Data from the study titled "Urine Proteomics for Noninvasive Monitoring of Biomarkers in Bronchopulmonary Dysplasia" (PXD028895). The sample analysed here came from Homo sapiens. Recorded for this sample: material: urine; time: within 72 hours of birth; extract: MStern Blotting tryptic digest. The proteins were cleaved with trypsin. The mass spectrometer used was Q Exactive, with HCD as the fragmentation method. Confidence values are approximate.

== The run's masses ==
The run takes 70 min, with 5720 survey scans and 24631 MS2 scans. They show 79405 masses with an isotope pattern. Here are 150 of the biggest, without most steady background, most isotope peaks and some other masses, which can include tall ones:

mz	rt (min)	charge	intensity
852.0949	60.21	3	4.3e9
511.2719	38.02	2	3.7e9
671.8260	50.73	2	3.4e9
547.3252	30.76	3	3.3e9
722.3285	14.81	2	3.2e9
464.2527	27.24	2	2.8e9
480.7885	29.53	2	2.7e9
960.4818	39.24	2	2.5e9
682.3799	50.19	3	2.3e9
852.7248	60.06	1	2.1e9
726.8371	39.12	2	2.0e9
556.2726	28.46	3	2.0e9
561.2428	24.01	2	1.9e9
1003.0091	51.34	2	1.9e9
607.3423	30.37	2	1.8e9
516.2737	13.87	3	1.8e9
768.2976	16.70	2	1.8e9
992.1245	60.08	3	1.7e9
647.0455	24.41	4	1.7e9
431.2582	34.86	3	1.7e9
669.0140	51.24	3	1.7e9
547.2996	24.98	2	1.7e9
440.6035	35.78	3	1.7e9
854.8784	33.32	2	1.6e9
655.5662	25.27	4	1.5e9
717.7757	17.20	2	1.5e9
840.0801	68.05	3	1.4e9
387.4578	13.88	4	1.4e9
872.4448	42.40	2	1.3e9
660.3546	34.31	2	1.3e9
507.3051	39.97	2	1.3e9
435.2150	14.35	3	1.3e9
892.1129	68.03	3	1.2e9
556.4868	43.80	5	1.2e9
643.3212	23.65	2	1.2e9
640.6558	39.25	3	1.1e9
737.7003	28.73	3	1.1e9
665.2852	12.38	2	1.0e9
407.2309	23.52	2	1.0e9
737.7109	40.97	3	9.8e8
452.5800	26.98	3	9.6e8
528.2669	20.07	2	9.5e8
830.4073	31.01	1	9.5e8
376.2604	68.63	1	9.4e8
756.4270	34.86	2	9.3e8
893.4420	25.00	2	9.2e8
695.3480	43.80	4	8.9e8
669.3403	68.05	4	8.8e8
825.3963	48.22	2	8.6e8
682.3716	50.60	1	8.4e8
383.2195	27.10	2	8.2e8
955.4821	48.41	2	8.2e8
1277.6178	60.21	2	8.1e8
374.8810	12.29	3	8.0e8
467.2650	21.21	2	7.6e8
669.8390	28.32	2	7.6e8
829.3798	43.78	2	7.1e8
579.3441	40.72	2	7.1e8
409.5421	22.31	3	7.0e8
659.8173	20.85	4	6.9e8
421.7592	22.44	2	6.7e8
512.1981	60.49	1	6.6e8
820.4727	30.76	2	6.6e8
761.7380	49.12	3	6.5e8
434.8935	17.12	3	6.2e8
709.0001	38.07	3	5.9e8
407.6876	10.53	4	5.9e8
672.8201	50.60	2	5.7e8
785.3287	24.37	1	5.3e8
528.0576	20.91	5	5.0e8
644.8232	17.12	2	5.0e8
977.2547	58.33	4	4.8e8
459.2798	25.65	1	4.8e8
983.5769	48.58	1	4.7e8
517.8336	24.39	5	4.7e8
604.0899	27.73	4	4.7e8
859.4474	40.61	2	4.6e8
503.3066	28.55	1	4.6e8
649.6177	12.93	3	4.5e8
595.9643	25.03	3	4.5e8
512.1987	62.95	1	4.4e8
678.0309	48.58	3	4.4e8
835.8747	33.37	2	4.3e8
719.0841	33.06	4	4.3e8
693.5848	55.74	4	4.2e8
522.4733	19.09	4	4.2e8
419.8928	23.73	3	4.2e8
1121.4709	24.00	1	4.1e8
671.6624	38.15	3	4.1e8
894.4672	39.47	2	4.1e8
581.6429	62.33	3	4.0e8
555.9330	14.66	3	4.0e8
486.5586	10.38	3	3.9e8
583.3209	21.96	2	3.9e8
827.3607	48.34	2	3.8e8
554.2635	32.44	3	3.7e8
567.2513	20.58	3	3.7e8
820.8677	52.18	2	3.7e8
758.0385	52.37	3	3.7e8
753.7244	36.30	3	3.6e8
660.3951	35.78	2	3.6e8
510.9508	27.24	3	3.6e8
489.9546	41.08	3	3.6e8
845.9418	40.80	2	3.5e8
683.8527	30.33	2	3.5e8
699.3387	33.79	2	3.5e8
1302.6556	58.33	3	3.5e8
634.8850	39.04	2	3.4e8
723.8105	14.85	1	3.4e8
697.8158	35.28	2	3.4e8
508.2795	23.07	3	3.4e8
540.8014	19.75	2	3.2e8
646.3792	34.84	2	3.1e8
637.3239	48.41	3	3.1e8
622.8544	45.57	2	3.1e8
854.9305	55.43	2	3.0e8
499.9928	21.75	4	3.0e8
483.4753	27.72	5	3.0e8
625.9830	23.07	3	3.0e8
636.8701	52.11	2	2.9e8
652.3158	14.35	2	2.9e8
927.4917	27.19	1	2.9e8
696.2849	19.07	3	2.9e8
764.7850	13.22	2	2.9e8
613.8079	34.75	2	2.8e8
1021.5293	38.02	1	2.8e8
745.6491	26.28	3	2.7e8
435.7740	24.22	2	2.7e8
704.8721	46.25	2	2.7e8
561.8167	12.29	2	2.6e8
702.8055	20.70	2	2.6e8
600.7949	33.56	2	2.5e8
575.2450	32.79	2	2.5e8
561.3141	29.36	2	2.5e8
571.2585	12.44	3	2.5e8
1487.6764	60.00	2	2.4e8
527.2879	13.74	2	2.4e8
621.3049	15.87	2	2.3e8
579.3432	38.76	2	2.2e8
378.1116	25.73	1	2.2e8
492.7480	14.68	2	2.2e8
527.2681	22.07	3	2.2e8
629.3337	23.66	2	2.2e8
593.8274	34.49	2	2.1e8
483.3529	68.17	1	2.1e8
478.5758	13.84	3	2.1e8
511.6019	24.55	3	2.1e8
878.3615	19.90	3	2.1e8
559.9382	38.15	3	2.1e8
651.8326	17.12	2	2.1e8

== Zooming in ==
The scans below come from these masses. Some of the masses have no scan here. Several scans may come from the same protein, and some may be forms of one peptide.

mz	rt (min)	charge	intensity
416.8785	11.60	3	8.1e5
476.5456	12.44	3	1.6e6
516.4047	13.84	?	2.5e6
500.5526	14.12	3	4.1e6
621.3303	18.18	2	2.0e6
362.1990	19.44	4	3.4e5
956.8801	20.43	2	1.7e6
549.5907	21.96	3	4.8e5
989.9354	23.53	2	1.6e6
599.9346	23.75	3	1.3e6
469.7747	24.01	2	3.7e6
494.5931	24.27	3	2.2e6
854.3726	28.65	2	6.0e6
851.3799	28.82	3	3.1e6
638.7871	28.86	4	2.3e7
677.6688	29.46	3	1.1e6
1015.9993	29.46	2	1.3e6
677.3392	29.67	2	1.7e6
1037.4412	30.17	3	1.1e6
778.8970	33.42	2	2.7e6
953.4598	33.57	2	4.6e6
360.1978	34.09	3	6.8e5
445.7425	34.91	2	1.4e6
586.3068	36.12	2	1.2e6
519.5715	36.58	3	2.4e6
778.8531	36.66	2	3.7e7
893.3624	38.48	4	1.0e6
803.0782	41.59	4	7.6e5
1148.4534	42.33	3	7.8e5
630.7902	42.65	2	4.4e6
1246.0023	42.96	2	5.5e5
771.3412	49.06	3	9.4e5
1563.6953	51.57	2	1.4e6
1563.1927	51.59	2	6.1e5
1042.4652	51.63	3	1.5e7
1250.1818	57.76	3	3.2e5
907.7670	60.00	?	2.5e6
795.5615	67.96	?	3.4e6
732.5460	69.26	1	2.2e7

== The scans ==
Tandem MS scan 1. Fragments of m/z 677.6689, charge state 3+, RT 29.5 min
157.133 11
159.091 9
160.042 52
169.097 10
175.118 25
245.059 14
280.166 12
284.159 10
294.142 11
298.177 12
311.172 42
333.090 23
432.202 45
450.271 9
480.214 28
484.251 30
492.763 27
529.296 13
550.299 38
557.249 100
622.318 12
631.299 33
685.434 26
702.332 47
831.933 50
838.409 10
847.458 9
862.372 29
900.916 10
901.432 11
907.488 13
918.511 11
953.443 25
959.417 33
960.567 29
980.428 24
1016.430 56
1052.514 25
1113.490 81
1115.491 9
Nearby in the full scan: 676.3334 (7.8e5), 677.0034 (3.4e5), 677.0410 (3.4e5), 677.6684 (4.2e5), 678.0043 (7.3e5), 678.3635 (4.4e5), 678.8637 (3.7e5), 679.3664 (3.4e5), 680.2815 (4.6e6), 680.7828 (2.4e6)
Interpretation: NPVPAAPLSAPGPC(+57.02)AAQPC(+57.02)R
Estimated confidence: 99%
Fragment annotation: 175.118: y1, 432.202: y3, 631.299: y5, 702.332: y6, 862.372: y7, 959.417: y8, 480.214: y8++, 1016.430: y9, 1113.490: y10, 557.249: y10++, 311.172: b3, 550.299: b6, 847.458: b9, 918.511: b10, 901.432: y18-H2O++, 294.142: b3-NH3, 169.097: internal PA, 280.166: internal PLS-H2O, 298.177: internal PLS, 450.271: internal PAAPL

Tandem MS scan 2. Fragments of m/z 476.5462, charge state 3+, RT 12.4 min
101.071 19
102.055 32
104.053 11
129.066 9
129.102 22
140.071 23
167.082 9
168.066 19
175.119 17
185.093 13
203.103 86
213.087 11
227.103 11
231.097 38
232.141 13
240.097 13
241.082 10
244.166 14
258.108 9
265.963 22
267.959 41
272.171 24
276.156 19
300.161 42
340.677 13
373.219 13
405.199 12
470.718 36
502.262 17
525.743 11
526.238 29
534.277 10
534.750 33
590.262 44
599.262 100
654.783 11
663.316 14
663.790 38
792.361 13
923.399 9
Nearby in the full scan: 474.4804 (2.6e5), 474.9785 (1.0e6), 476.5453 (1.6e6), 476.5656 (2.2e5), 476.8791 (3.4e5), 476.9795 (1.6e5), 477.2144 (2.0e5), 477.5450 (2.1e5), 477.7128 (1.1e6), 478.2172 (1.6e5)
Interpretation: TEEQMEEYRGR
Estimated confidence: 99%
Fragment annotation: 175.119: y1, 232.141: y2, 276.156: y4++, 340.677: y5++, 405.199: y6++, 470.718: y7++, 534.750: y8++, 663.790: y10++, 231.097: b2, 534.277: y4-NH3, 663.316: y5-NH3, 792.361: y6-NH3, 923.399: y7-NH3, 525.743: y8-H2O++, 526.238: y8-NH3++, 590.262: y9-H2O++, 654.783: y10-H2O++, 213.087: b2-H2O, 203.103: a2, 240.097: internal EQ-H2O, 258.108: internal EQ, 101.071: Q immonium, 102.055: E immonium, 104.053: M immonium

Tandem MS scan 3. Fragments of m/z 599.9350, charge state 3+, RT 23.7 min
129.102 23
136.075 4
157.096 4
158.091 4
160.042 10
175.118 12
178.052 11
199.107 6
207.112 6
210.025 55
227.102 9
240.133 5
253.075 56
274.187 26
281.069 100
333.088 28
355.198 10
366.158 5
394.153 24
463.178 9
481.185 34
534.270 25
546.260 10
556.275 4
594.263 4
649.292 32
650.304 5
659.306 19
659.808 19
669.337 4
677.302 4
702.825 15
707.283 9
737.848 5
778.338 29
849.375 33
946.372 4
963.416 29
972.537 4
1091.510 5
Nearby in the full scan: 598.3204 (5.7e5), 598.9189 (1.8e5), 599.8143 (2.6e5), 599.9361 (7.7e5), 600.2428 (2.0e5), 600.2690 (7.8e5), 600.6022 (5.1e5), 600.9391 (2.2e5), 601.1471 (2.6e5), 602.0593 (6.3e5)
Interpretation: C(+39.99)HLSPEKNAEDMEVR
Estimated confidence: 75%
Fragment annotation: 175.118: y1, 274.187: y2, 534.270: y4, 649.292: y5, 778.338: y6, 849.375: y7, 963.416: y8, 1091.510: y9, 546.260: y9++, 659.306: y11++, 702.825: y12++, 281.069: b2, 394.153: b3, 481.185: b4, 707.283: b6, 158.091: y1-NH3, 650.304: y11-H2O++, 463.178: b4-H2O, 253.075: a2, 366.158: a3, 594.263: precursor-NH3+++, 199.107: internal PE-CO, 227.102: internal PE, 355.198: internal PEK, 659.808: y11++ isotope

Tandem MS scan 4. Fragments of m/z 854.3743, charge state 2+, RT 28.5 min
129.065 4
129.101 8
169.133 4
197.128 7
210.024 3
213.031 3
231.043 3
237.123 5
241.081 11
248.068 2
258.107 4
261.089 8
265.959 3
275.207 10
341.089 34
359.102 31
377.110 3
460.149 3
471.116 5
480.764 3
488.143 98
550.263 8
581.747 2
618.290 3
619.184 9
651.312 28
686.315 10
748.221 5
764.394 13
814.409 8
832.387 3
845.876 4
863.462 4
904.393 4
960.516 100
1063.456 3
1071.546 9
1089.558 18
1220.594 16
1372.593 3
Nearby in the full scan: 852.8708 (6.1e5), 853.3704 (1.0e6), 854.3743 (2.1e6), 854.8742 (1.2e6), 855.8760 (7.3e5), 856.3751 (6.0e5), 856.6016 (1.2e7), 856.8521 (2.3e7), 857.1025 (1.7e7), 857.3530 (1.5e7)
Interpretation: C(+39.99)SQEMEPVITC(+57.02)DKK
Estimated confidence: 75%
Fragment annotation: 275.207: y2, 550.263: y4, 651.312: y5, 764.394: y6, 863.462: y7, 960.516: y8, 480.764: y8++, 1089.558: y9, 1220.594: y10, 231.043: b2, 359.102: b3, 488.143: b4, 619.184: b5, 748.221: b6, 129.101: y1-H2O, 1071.546: y9-H2O, 213.031: b2-H2O, 341.089: b3-H2O, 471.116: b4-NH3, 460.149: a4, 169.133: internal PV-CO, 197.128: internal PV, 258.107: internal QE, 261.089: internal EM, 377.110: internal TC(+57.02)D, 686.315: internal PVITC(+57.02)D

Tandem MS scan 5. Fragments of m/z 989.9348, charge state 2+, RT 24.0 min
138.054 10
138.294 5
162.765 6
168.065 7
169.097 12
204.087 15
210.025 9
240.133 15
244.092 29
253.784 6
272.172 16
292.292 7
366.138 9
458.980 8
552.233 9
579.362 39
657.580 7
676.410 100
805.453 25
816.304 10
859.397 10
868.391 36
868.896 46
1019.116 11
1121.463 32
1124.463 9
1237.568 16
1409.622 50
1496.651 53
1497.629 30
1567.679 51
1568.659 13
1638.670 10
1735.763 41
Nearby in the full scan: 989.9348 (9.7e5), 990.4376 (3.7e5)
Interpretation: DQPAASGDSDDDEPPPLPR
Estimated confidence: 99%
Fragment annotation: 272.172: y2, 579.362: y5, 676.410: y6, 805.453: y7, 1237.568: y11, 1409.622: y13, 1496.651: y14, 1567.679: y15, 1735.763: y17, 868.391: y17++, 244.092: b2, 859.397: y17-H2O++, 552.233: b6-H2O, 169.097: internal PA, 240.133: internal PAA, 868.896: y17++ isotope

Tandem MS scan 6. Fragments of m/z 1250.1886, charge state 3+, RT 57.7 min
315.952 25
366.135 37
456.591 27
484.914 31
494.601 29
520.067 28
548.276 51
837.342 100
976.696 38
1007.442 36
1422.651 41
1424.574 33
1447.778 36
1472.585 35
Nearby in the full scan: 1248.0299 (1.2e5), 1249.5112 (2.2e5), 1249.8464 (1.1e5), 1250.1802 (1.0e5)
Interpretation: VC(+57.02)ELEEGFNC(+57.02)VGEPSLC(+57.02)YMYEGDGIC(+57.02)EPFER at M+3
Estimated confidence: 35%
Fragment annotation: 548.276: y4, 837.342: y6, 1007.442: y8

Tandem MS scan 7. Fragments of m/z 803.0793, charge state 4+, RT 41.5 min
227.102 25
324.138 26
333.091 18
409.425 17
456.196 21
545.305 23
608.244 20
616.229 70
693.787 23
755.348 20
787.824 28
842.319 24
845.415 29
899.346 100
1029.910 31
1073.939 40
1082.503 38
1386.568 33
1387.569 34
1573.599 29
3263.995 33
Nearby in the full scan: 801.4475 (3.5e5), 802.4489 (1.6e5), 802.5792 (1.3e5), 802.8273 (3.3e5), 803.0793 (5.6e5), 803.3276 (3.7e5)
Interpretation: GHFNC(+57.02)PEGYSGGWWWHDEC(+57.02)GENNLNGK at M+2
Estimated confidence: 90%
Fragment annotation: 545.305: y5, 845.415: y8, 1386.568: y12, 693.787: y12++, 456.196: b4, 616.229: b5, 842.319: b7, 899.346: b8, 227.102: internal PE, 1387.569: y12 isotope

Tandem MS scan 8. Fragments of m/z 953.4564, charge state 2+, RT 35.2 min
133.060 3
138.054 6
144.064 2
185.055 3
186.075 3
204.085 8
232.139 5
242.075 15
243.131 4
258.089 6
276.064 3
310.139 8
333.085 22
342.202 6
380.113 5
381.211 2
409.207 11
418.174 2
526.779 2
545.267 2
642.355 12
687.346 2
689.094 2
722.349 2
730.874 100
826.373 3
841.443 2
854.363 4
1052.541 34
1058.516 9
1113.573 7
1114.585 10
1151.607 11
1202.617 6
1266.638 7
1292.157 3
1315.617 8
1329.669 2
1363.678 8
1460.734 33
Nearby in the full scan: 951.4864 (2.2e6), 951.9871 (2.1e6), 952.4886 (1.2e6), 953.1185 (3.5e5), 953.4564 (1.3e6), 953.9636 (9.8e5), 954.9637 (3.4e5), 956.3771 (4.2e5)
Interpretation: DC(+57.02)GLPPDVPNAQPALEGR
Estimated confidence: 99%
Fragment annotation: 232.139: y2, 642.355: y6, 841.443: y8, 1052.541: y10, 526.779: y10++, 1151.607: y11, 1266.638: y12, 1363.678: y13, 1460.734: y14, 730.874: y14++, 276.064: b2, 333.085: b3, 854.363: b8, 826.373: a8, 243.131: internal LE, 310.139: internal PPD, 409.207: internal PPDV

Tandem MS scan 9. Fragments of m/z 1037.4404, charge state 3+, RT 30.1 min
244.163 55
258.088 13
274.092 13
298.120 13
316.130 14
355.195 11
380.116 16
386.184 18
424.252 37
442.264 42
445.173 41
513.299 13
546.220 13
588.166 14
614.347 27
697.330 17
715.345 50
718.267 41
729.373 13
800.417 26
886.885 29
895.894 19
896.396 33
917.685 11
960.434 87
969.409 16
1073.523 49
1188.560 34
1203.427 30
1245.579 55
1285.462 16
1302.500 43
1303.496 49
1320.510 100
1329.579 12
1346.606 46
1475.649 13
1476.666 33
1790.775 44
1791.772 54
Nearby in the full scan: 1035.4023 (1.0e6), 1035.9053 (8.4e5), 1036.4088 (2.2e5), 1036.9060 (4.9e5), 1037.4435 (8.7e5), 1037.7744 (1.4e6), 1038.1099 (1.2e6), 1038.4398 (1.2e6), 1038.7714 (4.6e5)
Interpretation: ESC(+57.02)NDPC(+57.02)KETVPSMETGDLC(+57.02)ADTAPTPK
Estimated confidence: 90%
Fragment annotation: 244.163: y2, 442.264: y4, 513.299: y5, 614.347: y6, 729.373: y7, 800.417: y8, 960.434: y9, 1073.523: y10, 1188.560: y11, 1245.579: y12, 1346.606: y13, 1475.649: y14, 1790.775: y17, 895.894: y17++, 1320.510: b11, 424.252: y4-H2O, 1329.579: y13-NH3, 886.885: y17-H2O++, 588.166: b5-H2O, 1203.427: b10-H2O, 1302.500: b11-H2O, 1303.496: b11-NH3, 258.088: internal PC(+57.02), 298.120: internal PSM-H2O, 316.130: internal PSM, 386.184: internal PC(+57.02)K, 445.173: internal PSME, 546.220: internal PSMET, 896.396: y17++ isotope, 1791.772: y17 isotope

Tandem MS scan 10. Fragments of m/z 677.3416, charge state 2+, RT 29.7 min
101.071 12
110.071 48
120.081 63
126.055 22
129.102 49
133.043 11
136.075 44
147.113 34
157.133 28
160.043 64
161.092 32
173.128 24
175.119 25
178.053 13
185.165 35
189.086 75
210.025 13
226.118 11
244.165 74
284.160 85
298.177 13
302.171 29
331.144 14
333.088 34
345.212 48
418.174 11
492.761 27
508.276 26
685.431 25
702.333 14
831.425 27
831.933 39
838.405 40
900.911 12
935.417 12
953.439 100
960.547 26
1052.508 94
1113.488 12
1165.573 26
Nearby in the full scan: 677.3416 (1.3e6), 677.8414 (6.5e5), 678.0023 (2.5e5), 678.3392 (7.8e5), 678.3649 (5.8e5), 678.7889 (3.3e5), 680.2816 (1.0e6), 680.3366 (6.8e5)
Interpretation: TSIVDC(+57.02)GIYTPK
Estimated confidence: 99%
Fragment annotation: 147.113: y1, 244.165: y2, 345.212: y3, 508.276: y4, 838.405: y7, 953.439: y8, 1052.508: y9, 189.086: b2, 302.171: b3, 129.102: y1-H2O, 284.160: b3-H2O, 161.092: a2, 331.144: internal C(+57.02)GI, 333.088: internal DC(+57.02)G, 133.043: C(cam) immonium, 136.075: Y immonium

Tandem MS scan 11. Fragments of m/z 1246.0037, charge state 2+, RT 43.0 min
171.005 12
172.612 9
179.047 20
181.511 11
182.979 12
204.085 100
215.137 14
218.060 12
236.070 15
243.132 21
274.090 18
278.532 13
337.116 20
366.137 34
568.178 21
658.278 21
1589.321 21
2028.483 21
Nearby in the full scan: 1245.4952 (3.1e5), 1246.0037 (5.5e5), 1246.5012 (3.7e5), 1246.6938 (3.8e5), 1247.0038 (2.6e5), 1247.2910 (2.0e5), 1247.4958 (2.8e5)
Interpretation: LEEIAEDPGTC(+57.02)EIC(+57.02)AYAAC(+57.02)TGC(+57.02) at M+1
Estimated confidence: 60%
Fragment annotation: 179.047: y1, 236.070: y2, 337.116: y3, 568.178: y5, 243.132: b2, 218.060: y2-H2O, 215.137: a2, 658.278: internal PGTC(+57.02)EI

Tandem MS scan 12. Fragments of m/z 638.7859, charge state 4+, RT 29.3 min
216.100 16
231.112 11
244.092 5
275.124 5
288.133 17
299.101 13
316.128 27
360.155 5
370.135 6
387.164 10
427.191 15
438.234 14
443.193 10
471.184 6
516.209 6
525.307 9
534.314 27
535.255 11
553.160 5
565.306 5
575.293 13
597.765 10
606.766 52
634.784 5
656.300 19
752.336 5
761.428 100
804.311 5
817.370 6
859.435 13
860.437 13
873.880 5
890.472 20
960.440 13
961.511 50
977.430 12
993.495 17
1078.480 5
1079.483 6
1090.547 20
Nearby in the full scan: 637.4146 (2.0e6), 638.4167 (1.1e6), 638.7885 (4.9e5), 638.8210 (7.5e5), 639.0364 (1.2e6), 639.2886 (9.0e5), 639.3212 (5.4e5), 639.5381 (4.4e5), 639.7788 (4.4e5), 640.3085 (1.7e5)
Interpretation: (-17.03)-QFTTLDRDHDVYTGNC(+57.02)AHYQK
Estimated confidence: 90%
Fragment annotation: 438.234: y3, 575.293: y4, 977.430: y8, 1078.480: y9, 360.155: b3, 960.440: b8, 606.766: b10++, 656.300: b11++, 873.880: b15++, 443.193: b4-H2O, 1079.483: b9-H2O, 597.765: b10-H2O++, 231.112: a2, 387.164: internal DRD

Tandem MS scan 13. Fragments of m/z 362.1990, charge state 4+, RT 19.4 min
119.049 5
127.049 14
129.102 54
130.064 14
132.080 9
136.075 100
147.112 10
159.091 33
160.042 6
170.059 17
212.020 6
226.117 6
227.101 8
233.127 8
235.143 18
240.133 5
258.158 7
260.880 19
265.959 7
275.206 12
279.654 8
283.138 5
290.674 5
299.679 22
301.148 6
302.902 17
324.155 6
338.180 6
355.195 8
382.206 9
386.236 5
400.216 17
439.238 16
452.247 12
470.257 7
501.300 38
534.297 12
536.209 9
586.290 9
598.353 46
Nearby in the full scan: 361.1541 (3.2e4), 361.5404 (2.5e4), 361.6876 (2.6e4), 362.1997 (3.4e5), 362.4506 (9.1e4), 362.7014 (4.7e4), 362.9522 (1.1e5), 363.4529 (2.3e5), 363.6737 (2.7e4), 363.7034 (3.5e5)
Interpretation: GDKVWVYPPEKK
Estimated confidence: 99%
Fragment annotation: 147.112: y1, 275.206: y2, 501.300: y4, 598.353: y5, 299.679: y5++, 301.148: b3, 400.216: b4, 586.290: b5, 129.102: y1-H2O, 386.236: y3-H2O, 290.674: y5-H2O++, 283.138: b3-H2O, 382.206: b4-H2O, 227.101: internal PE, 324.155: internal PPE, 355.195: internal PEK, 452.247: internal PPEK, 136.075: Y immonium, 159.091: W immonium

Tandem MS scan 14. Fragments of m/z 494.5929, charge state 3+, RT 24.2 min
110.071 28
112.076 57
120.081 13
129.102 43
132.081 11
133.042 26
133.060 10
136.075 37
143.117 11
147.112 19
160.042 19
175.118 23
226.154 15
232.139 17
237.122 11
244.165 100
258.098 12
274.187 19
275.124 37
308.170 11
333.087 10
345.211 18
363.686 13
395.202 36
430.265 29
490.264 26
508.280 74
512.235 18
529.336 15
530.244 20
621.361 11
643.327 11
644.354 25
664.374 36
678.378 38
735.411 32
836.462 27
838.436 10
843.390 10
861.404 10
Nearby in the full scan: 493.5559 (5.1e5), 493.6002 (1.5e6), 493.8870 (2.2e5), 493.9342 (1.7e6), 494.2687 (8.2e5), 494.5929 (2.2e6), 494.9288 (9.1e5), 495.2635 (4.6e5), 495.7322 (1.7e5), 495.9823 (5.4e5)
Relative to scan 10, this peptide measures about 128.09 Da heavier. Shared peaks include that scan's y1, y2, y3 and y4. Moved by the same mass: that scan's b3 to 430.265 (b4 here).
Interpretation: KTSIVDC(+57.02)GIYTPK
Estimated confidence: 99%
Fragment annotation: 147.112: y1, 244.165: y2, 345.211: y3, 508.280: y4, 621.361: y5, 678.378: y6, 430.265: b4, 529.336: b5, 644.354: b6, 861.404: b8, 129.102: y1-H2O, 226.154: y2-H2O, 490.264: y4-H2O, 843.390: b8-H2O, 333.087: internal DC(+57.02)G, 133.042: C(cam) immonium, 136.075: Y immonium

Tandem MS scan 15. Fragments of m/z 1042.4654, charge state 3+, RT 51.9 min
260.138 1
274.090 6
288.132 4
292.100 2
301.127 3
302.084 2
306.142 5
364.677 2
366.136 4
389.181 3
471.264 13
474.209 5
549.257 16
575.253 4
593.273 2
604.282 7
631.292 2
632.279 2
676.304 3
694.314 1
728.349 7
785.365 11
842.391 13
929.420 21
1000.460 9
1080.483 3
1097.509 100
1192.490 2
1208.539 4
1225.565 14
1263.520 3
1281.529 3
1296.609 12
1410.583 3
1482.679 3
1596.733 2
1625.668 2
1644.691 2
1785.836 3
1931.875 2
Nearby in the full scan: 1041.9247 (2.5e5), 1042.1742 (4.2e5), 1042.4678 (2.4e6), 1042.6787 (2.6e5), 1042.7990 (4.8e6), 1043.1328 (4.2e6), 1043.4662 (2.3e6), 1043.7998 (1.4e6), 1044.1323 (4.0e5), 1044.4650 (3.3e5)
Interpretation: GFTWTTGDQDTAFTNWAQPASGGPC(+57.02)PAQR
Estimated confidence: 99%
Fragment annotation: 471.264: y4, 631.292: y5, 728.349: y6, 364.677: y6++, 785.365: y7, 842.391: y8, 929.420: y9, 1000.460: y10, 1097.509: y11, 549.257: y11++, 1225.565: y12, 1296.609: y13, 1482.679: y14, 1596.733: y15, 306.142: b3, 593.273: b5, 694.314: b6, 1281.529: b12, 1080.483: y11-NH3, 1208.539: y12-NH3, 604.282: y12-H2O++, 288.132: b3-H2O, 474.209: b4-H2O, 575.253: b5-H2O, 676.304: b6-H2O, 1192.490: b11-H2O, 1263.520: b12-H2O, 1410.583: b13-H2O, 1625.668: b15-H2O, 301.127: internal NW, 389.181: internal TWT

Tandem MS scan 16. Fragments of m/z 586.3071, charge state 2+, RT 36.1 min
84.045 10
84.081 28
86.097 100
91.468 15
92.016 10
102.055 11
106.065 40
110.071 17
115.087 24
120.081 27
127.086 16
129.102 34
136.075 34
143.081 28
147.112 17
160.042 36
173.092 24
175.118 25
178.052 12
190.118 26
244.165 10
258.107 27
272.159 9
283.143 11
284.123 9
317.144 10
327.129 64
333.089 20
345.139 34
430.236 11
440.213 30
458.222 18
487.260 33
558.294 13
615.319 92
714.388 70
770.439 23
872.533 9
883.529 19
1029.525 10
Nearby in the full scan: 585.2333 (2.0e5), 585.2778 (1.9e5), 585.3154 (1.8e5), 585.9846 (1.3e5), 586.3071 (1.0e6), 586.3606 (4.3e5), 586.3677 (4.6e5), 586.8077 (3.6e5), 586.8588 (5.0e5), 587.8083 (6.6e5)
Interpretation: (+43.01)-VDSLVGAGPASR
Estimated confidence: 90%
Fragment annotation: 175.118: y1, 430.236: y4, 487.260: y5, 558.294: y6, 615.319: y7, 714.388: y8, 1029.525: y11, 143.081: b1, 258.107: b2, 345.139: b3, 458.222: b4, 327.129: b3-H2O, 440.213: b4-H2O, 115.087: a1, 317.144: a3, 86.097: L/I immonium

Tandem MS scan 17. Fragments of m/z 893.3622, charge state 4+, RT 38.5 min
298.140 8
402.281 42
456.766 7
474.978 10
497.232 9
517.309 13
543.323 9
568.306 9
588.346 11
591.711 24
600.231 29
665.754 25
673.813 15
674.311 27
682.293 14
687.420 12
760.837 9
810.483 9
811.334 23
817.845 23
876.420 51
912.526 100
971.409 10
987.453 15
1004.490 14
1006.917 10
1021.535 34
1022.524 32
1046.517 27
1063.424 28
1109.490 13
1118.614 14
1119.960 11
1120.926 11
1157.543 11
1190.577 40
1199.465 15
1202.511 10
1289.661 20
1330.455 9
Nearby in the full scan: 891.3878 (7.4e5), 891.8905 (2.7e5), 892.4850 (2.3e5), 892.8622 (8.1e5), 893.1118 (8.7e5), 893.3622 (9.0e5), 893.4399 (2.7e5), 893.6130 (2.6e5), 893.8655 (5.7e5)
Interpretation: DGLC(+57.02)HVEC(+57.02)NNMLNDFDDGDC(+57.02)C(+57.02)DPQVADVRK at M+2
Estimated confidence: 90%
Fragment annotation: 402.281: y3, 517.309: y4, 588.346: y5, 687.420: y6, 912.526: y8, 456.766: y8++, 674.311: y11++, 817.845: y14++, 1063.424: y18++, 1119.960: y19++, 682.293: b6, 811.334: b7, 1199.465: b10, 600.231: b10++, 665.754: b11++, 591.711: b10-NH3++

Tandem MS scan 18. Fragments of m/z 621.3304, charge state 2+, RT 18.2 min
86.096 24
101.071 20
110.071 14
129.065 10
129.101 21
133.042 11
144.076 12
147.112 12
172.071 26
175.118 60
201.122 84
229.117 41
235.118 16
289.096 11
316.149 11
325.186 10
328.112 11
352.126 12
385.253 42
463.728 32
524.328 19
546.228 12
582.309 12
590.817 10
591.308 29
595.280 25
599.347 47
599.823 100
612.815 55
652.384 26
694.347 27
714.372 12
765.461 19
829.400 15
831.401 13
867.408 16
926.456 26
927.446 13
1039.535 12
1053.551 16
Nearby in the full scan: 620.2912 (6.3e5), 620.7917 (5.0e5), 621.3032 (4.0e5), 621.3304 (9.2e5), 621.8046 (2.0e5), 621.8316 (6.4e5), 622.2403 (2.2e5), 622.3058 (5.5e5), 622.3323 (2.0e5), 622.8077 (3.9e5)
Interpretation: (+43.01)-QC(+57.02)QLQRPLR
Estimated confidence: 30%
Fragment annotation: 175.118: y1, 385.253: y3, 172.071: b1, 524.328: y4-NH3, 652.384: y5-NH3, 765.461: y6-NH3, 1053.551: y8-NH3, 144.076: a1, 612.815: precursor-NH3++, 86.096: L/I immonium, 101.071: Q immonium, 133.042: C(cam) immonium

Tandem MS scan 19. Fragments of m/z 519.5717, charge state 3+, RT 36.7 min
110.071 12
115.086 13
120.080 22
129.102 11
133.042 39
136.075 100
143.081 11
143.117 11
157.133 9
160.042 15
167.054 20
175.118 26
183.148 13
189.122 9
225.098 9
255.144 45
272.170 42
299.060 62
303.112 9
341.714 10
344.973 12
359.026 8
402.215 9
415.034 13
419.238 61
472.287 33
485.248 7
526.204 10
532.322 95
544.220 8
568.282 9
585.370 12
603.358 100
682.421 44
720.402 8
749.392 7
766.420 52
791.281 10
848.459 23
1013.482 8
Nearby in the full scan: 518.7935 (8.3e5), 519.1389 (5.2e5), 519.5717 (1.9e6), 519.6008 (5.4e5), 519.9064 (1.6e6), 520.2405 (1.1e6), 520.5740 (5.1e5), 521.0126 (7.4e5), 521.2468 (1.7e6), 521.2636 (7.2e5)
Interpretation: AAC(+57.02)GPSSC(+57.02)YALFPR
Estimated confidence: 99%
Fragment annotation: 175.118: y1, 272.170: y2, 419.238: y3, 532.322: y4, 603.358: y5, 766.420: y6, 1013.482: y8, 143.081: b2, 303.112: b3, 544.220: b6, 791.281: b8, 255.144: y2-NH3, 402.215: y3-NH3, 749.392: y6-NH3, 526.204: b6-H2O, 115.086: a2, 120.080: F immonium, 133.042: C(cam) immonium, 136.075: Y immonium

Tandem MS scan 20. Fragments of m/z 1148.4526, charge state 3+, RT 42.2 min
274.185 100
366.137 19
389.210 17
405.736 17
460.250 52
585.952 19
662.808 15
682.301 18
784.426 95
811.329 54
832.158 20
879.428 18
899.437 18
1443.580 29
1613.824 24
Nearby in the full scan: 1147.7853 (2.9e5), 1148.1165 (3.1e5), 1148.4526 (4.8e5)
Interpretation: DGLC(+57.02)HVEC(+57.02)NNMLNDFDDGDC(+57.02)C(+57.02)DPQVADVR at M+3
Estimated confidence: 85%
Fragment annotation: 274.185: y2, 389.210: y3, 460.250: y4, 784.426: y7, 899.437: y8, 682.301: b6, 811.329: b7, 1443.580: b12

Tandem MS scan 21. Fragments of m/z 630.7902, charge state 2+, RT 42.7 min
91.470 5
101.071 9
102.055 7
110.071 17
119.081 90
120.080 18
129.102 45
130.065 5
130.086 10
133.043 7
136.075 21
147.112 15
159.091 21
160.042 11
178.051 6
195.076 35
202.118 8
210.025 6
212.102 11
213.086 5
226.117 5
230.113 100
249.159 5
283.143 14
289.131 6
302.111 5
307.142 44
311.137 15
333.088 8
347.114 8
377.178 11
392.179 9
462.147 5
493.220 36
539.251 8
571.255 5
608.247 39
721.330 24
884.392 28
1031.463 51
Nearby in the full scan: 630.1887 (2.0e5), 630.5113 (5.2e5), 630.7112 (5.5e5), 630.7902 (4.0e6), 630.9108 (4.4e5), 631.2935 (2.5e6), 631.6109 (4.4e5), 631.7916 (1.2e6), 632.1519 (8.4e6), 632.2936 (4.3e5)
Interpretation: TQFYIDWC(+57.02)K
Estimated confidence: 99%
Fragment annotation: 147.112: y1, 307.142: y2, 493.220: y3, 608.247: y4, 721.330: y5, 884.392: y6, 1031.463: y7, 230.113: b2, 377.178: b3, 129.102: y1-H2O, 130.086: y1-NH3, 289.131: y2-H2O, 571.255: y8-H2O++, 212.102: b2-H2O, 213.086: b2-NH3, 202.118: a2, 283.143: internal FY-CO, 302.111: internal DW, 311.137: internal FY, 347.114: internal WC(+57.02), 392.179: internal YID, 539.251: internal FYID, 101.071: Q immonium, 120.080: F immonium, 133.043: C(cam) immonium, 136.075: Y immonium, 159.091: W immonium

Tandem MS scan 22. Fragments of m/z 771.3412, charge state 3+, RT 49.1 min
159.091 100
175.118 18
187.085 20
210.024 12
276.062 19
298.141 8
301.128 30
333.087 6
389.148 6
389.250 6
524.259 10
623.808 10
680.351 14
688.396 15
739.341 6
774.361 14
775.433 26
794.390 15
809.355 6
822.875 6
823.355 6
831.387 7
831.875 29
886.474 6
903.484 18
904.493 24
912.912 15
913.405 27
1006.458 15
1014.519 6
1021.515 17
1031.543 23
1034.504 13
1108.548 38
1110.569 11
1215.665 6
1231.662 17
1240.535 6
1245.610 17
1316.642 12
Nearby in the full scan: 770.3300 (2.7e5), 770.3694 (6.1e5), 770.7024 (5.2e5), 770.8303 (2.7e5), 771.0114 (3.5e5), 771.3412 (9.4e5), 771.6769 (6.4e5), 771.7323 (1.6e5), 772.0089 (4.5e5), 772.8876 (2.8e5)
Interpretation: GGWWYN(+0.98)AC(+57.02)AHSNLNGVWYR
Estimated confidence: 95%
Fragment annotation: 175.118: y1, 524.259: y3, 680.351: y5, 794.390: y6, 1021.515: y8, 1108.548: y9, 1245.610: y10, 1316.642: y11, 774.361: y13++, 831.875: y14++, 913.405: y15++, 301.128: b3, 822.875: y14-H2O++, 823.355: y14-NH3++, 159.091: W immonium

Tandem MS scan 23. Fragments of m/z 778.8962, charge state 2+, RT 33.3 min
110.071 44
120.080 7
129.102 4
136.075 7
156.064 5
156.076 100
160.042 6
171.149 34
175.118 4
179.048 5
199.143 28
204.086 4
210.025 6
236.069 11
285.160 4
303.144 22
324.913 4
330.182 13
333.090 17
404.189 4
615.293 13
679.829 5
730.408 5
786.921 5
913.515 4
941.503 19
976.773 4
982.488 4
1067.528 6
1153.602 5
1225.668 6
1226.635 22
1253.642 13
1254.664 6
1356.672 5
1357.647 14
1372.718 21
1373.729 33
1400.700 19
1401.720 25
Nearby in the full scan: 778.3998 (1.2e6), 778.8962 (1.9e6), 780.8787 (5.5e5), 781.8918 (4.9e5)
Interpretation: VVMMIRPNPNTFH at M+1
Estimated confidence: 99%
Fragment annotation: 156.076: y1, 303.144: y2, 404.189: y3, 615.293: y5, 982.488: y8, 1357.647: y11, 199.143: b2, 330.182: b3, 730.408: b6, 941.503: b8, 1253.642: b11, 1400.700: b12, 171.149: a2, 1372.718: a12, 110.071: H immonium, 120.080: F immonium, 1373.729: a12 isotope

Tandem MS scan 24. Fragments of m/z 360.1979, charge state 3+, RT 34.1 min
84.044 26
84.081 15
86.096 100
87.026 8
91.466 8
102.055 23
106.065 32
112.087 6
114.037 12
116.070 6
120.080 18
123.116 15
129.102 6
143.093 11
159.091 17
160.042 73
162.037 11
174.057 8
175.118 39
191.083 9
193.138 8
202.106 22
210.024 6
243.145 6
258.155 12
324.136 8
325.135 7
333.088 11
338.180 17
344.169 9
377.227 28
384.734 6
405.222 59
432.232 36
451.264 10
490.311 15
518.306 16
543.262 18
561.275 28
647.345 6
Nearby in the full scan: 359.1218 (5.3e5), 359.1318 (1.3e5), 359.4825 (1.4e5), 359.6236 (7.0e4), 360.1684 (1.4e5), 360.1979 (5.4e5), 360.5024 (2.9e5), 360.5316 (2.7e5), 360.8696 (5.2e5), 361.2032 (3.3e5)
Interpretation: RTFLEAWR
Estimated confidence: 99%
Fragment annotation: 175.118: y1, 432.232: y3, 561.275: y4, 258.155: b2, 405.222: b3, 518.306: b4, 647.345: b5, 344.169: y2-NH3, 543.262: y4-H2O, 377.227: a3, 490.311: a4, 84.044: E-H2O immonium, 86.096: L/I immonium, 102.055: E immonium, 112.087: R-NH3 immonium, 120.080: F immonium, 159.091: W immonium

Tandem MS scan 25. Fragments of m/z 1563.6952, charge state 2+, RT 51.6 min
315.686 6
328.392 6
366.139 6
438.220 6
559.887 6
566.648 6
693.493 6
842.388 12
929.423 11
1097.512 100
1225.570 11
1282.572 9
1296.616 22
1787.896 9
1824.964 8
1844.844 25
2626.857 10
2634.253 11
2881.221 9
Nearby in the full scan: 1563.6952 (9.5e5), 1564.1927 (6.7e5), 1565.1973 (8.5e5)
Interpretation: GFTWTTGDQDTAFTNWAQPASGGPC(+57.02)PAQR at M+1
Estimated confidence: 60%
Fragment annotation: 842.388: y8, 929.423: y9, 1097.512: y11, 1225.570: y12, 1296.616: y13, 1844.844: y17

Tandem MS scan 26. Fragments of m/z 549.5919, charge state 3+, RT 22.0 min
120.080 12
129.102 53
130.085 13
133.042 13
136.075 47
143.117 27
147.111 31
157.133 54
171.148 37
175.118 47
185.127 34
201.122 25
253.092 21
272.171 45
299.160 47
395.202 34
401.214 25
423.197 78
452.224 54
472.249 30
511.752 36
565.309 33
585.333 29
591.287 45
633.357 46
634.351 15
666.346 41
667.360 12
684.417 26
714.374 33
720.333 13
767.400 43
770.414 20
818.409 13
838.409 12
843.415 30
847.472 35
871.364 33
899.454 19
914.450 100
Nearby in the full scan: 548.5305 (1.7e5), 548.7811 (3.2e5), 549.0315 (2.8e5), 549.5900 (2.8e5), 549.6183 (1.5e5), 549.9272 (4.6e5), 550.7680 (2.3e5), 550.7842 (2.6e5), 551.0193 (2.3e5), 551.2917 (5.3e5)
Interpretation: HDGIPAEC(+57.02)TTIYNR
Estimated confidence: 99%
Fragment annotation: 175.118: y1, 452.224: y3, 565.309: y4, 767.400: y6, 253.092: b2, 423.197: b4, 591.287: b6, 720.333: b7, 395.202: a4, 133.042: C(cam) immonium, 136.075: Y immonium
Likely interfering peptide: AIAEELAPER, charge 2, m/z 549.79; its peaks: 185.127: b2, 401.214: y3, 472.249: y4, 585.333: y5, 714.374: y6, 843.415: y7, 914.450: y8

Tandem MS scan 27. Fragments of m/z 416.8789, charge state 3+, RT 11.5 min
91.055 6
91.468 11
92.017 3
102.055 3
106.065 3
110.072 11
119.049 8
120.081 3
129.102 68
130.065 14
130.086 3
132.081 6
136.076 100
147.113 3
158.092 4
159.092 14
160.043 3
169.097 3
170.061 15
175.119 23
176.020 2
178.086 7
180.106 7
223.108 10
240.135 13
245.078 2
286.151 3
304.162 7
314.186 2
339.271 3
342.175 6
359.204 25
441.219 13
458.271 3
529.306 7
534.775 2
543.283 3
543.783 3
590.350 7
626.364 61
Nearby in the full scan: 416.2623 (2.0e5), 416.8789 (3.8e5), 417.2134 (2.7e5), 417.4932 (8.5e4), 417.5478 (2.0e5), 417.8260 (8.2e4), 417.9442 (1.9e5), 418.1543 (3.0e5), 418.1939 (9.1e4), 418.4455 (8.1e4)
Interpretation: YSDEKPAVPSR
Estimated confidence: 99%
Fragment annotation: 175.119: y1, 359.204: y3, 180.106: y3++, 458.271: y4, 529.306: y5, 626.364: y6, 543.283: y10++, 158.092: y1-NH3, 342.175: y3-NH3, 534.775: y10-NH3++, 223.108: a2, 169.097: internal PA, 245.078: internal DE, 102.055: E immonium, 136.076: Y immonium, 543.783: y10++ isotope

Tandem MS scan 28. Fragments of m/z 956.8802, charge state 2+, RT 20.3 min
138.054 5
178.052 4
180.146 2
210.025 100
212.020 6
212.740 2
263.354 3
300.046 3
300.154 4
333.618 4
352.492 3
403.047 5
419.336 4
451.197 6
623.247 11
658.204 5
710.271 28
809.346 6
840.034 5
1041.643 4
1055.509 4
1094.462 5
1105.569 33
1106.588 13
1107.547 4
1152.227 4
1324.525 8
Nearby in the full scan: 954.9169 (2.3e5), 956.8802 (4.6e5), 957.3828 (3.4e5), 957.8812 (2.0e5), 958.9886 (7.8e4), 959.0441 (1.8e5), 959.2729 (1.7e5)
Interpretation: LGEEC(+57.02)DDGDLVSGDGC(+57.02)SK
Estimated confidence: 90%
Fragment annotation: 451.197: y4, 623.247: y6, 710.271: y7, 809.346: y8, 1094.462: y11, 1324.525: y13, 300.154: b3

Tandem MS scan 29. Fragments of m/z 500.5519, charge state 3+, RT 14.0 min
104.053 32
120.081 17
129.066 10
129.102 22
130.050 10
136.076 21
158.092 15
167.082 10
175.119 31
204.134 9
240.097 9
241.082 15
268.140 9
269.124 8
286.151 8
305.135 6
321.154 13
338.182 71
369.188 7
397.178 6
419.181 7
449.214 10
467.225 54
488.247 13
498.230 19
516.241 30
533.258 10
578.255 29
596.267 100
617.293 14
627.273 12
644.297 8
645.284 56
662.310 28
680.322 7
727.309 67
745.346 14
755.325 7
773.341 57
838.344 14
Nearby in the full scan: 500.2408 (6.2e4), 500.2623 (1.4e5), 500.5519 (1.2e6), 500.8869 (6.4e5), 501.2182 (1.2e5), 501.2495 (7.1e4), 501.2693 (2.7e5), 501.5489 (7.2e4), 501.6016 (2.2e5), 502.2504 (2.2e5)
Interpretation: ERTEEQMEEYR
Estimated confidence: 99%
Fragment annotation: 175.119: y1, 338.182: y2, 467.225: y3, 596.267: y4, 727.309: y5, 286.151: b2, 516.241: b4, 645.284: b5, 773.341: b6, 158.092: y1-NH3, 321.154: y2-NH3, 449.214: y3-H2O, 578.255: y4-H2O, 838.344: y6-NH3, 419.181: y6-H2O++, 268.140: b2-H2O, 269.124: b2-NH3, 369.188: b3-H2O, 498.230: b4-H2O, 627.273: b5-H2O, 755.325: b6-H2O, 488.247: a4, 617.293: a5, 745.346: a6, 104.053: M immonium, 136.076: Y immonium

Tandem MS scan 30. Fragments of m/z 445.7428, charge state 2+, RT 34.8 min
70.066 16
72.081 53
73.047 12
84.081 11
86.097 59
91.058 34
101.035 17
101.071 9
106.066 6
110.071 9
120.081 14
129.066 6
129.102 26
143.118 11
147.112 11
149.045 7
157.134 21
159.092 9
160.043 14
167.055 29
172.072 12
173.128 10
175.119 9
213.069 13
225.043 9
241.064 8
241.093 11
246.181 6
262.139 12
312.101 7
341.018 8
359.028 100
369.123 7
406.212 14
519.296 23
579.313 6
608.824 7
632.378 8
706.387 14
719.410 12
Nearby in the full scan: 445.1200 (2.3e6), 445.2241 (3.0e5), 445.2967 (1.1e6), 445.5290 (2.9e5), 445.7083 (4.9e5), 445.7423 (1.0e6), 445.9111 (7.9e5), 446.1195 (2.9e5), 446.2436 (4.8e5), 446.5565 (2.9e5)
Interpretation: (+43.01)-GASLLC(+57.02)VK
Estimated confidence: 85%
Fragment annotation: 147.112: y1, 246.181: y2, 406.212: y3, 519.296: y4, 632.378: y5, 719.410: y6, 101.035: b1, 172.072: b2, 129.102: y1-H2O, 241.093: b3-H2O, 72.081: V immonium, 84.081: K-NH3 immonium, 86.097: L/I immonium

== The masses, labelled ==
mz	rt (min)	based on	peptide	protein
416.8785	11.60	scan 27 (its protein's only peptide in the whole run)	YSDEKPAVPSR	LAYN (rests on one peptide)
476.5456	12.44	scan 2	TEEQMEEYRGR	BTN2A1 (or a close relative)
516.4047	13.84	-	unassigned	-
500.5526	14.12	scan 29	ERTEEQMEEYR	BTN2A1 (or a close relative)
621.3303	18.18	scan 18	(+43.01)-QC(+57.02)QLQRPLR (only a guess)	CD248, if the peptide is right
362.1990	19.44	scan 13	GDKVWVYPPEKK	HPX
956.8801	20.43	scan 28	LGEEC(+57.02)DDGDLVSGDGC(+57.02)SK	PAPPA2
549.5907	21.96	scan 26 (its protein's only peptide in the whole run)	HDGIPAEC(+57.02)TTIYNR	ANGPTL3 (rests on one peptide)
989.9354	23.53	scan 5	DQPAASGDSDDDEPPPLPR	PGRMC1
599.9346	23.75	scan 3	C(+39.99)HLSPEKNAEDMEVR (uncertain)	BTN2A1 (or a close relative), if the peptide is right
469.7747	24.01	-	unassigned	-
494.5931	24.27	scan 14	KTSIVDC(+57.02)GIYTPK	PAPPA2
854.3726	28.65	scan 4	C(+39.99)SQEMEPVITC(+57.02)DKK (uncertain)	SGCE, if the peptide is right
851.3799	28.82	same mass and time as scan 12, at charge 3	(-17.03)-QFTTLDRDHDVYTGNC(+57.02)AHYQK	ANGPTL2
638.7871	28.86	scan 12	(-17.03)-QFTTLDRDHDVYTGNC(+57.02)AHYQK	ANGPTL2
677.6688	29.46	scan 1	NPVPAAPLSAPGPC(+57.02)AAQPC(+57.02)R	DNER
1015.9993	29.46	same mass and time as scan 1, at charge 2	NPVPAAPLSAPGPC(+57.02)AAQPC(+57.02)R	DNER
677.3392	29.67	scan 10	TSIVDC(+57.02)GIYTPK	PAPPA2
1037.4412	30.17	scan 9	ESC(+57.02)NDPC(+57.02)KETVPSMETGDLC(+57.02)ADTAPTPK	PAPPA2
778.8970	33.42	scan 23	VVMMIRPNPNTFH at M+1	ANGPTL2
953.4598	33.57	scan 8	DC(+57.02)GLPPDVPNAQPALEGR	CD55
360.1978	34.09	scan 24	RTFLEAWR	CD248
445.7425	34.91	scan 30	(+43.01)-GASLLC(+57.02)VK	CD248
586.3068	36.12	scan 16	(+43.01)-VDSLVGAGPASR	CD248
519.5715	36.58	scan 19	AAC(+57.02)GPSSC(+57.02)YALFPR	CD248
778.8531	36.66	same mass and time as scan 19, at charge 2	AAC(+57.02)GPSSC(+57.02)YALFPR	CD248
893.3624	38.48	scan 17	DGLC(+57.02)HVEC(+57.02)NNMLNDFDDGDC(+57.02)C(+57.02)DPQVADVRK at M+2	PAPPA2
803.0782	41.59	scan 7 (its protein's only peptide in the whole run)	GHFNC(+57.02)PEGYSGGWWWHDEC(+57.02)GENNLNGK at M+2	ANGPTL3 (rests on one peptide)
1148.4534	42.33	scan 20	DGLC(+57.02)HVEC(+57.02)NNMLNDFDDGDC(+57.02)C(+57.02)DPQVADVR at M+3	PAPPA2
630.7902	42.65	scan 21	TQFYIDWC(+57.02)K	SGCE
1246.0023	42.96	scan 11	LEEIAEDPGTC(+57.02)EIC(+57.02)AYAAC(+57.02)TGC(+57.02) at M+1 (uncertain)	GUCA2A, if the peptide is right
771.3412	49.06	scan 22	GGWWYN(+0.98)AC(+57.02)AHSNLNGVWYR	ANGPTL2 (or a close relative)
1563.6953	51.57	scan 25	GFTWTTGDQDTAFTNWAQPASGGPC(+57.02)PAQR at M+1 (uncertain)	CD248, if the peptide is right
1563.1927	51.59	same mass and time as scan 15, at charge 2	GFTWTTGDQDTAFTNWAQPASGGPC(+57.02)PAQR	CD248
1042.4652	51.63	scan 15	GFTWTTGDQDTAFTNWAQPASGGPC(+57.02)PAQR	CD248
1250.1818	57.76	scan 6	VC(+57.02)ELEEGFNC(+57.02)VGEPSLC(+57.02)YMYEGDGIC(+57.02)EPFER at M+3 (only a guess)	PAPPA2, if the peptide is right
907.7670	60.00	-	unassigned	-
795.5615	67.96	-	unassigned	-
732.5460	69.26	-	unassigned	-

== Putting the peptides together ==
- Scans 2 and 29: 2 peptides of Butyrophilin subfamily 2 member A1 (BTN2A1, Q7KYR7). These scans cover residues 83-95 of its 527 residues. Each could also come from a close relative. Scan 3 may belong here too.
- Scans 7 and 26: 2 peptides of Angiopoietin-related protein 3 (ANGPTL3, Q9Y5C1). These scans cover residues 239-252 and 390-416 of its 460 residues.
- Scans 9, 10, 14, 17, 20 and 28: 6 peptides of Pappalysin-2 (PAPPA2, Q9BXP8). These scans cover residues 625-654, 752-779, 1124-1141 and 1173-1185 of its 1791 residues. Scan 6 may belong here too.
- Scans 12, 22 and 23: 3 peptides of Angiopoietin-related protein 2 (ANGPTL2, Q9UKU9). These scans cover residues 415-454 and 481-493 of its 493 residues. 1 of the peptides could also come from a close relative.
- Scans 15, 16, 19, 24 and 30: 5 peptides of Endosialin (CD248, Q9HCU0). These scans cover residues 27-40, 42-49, 70-81, 102-130 and 208-215 of its 757 residues. Scans 18 and 25 may belong here too.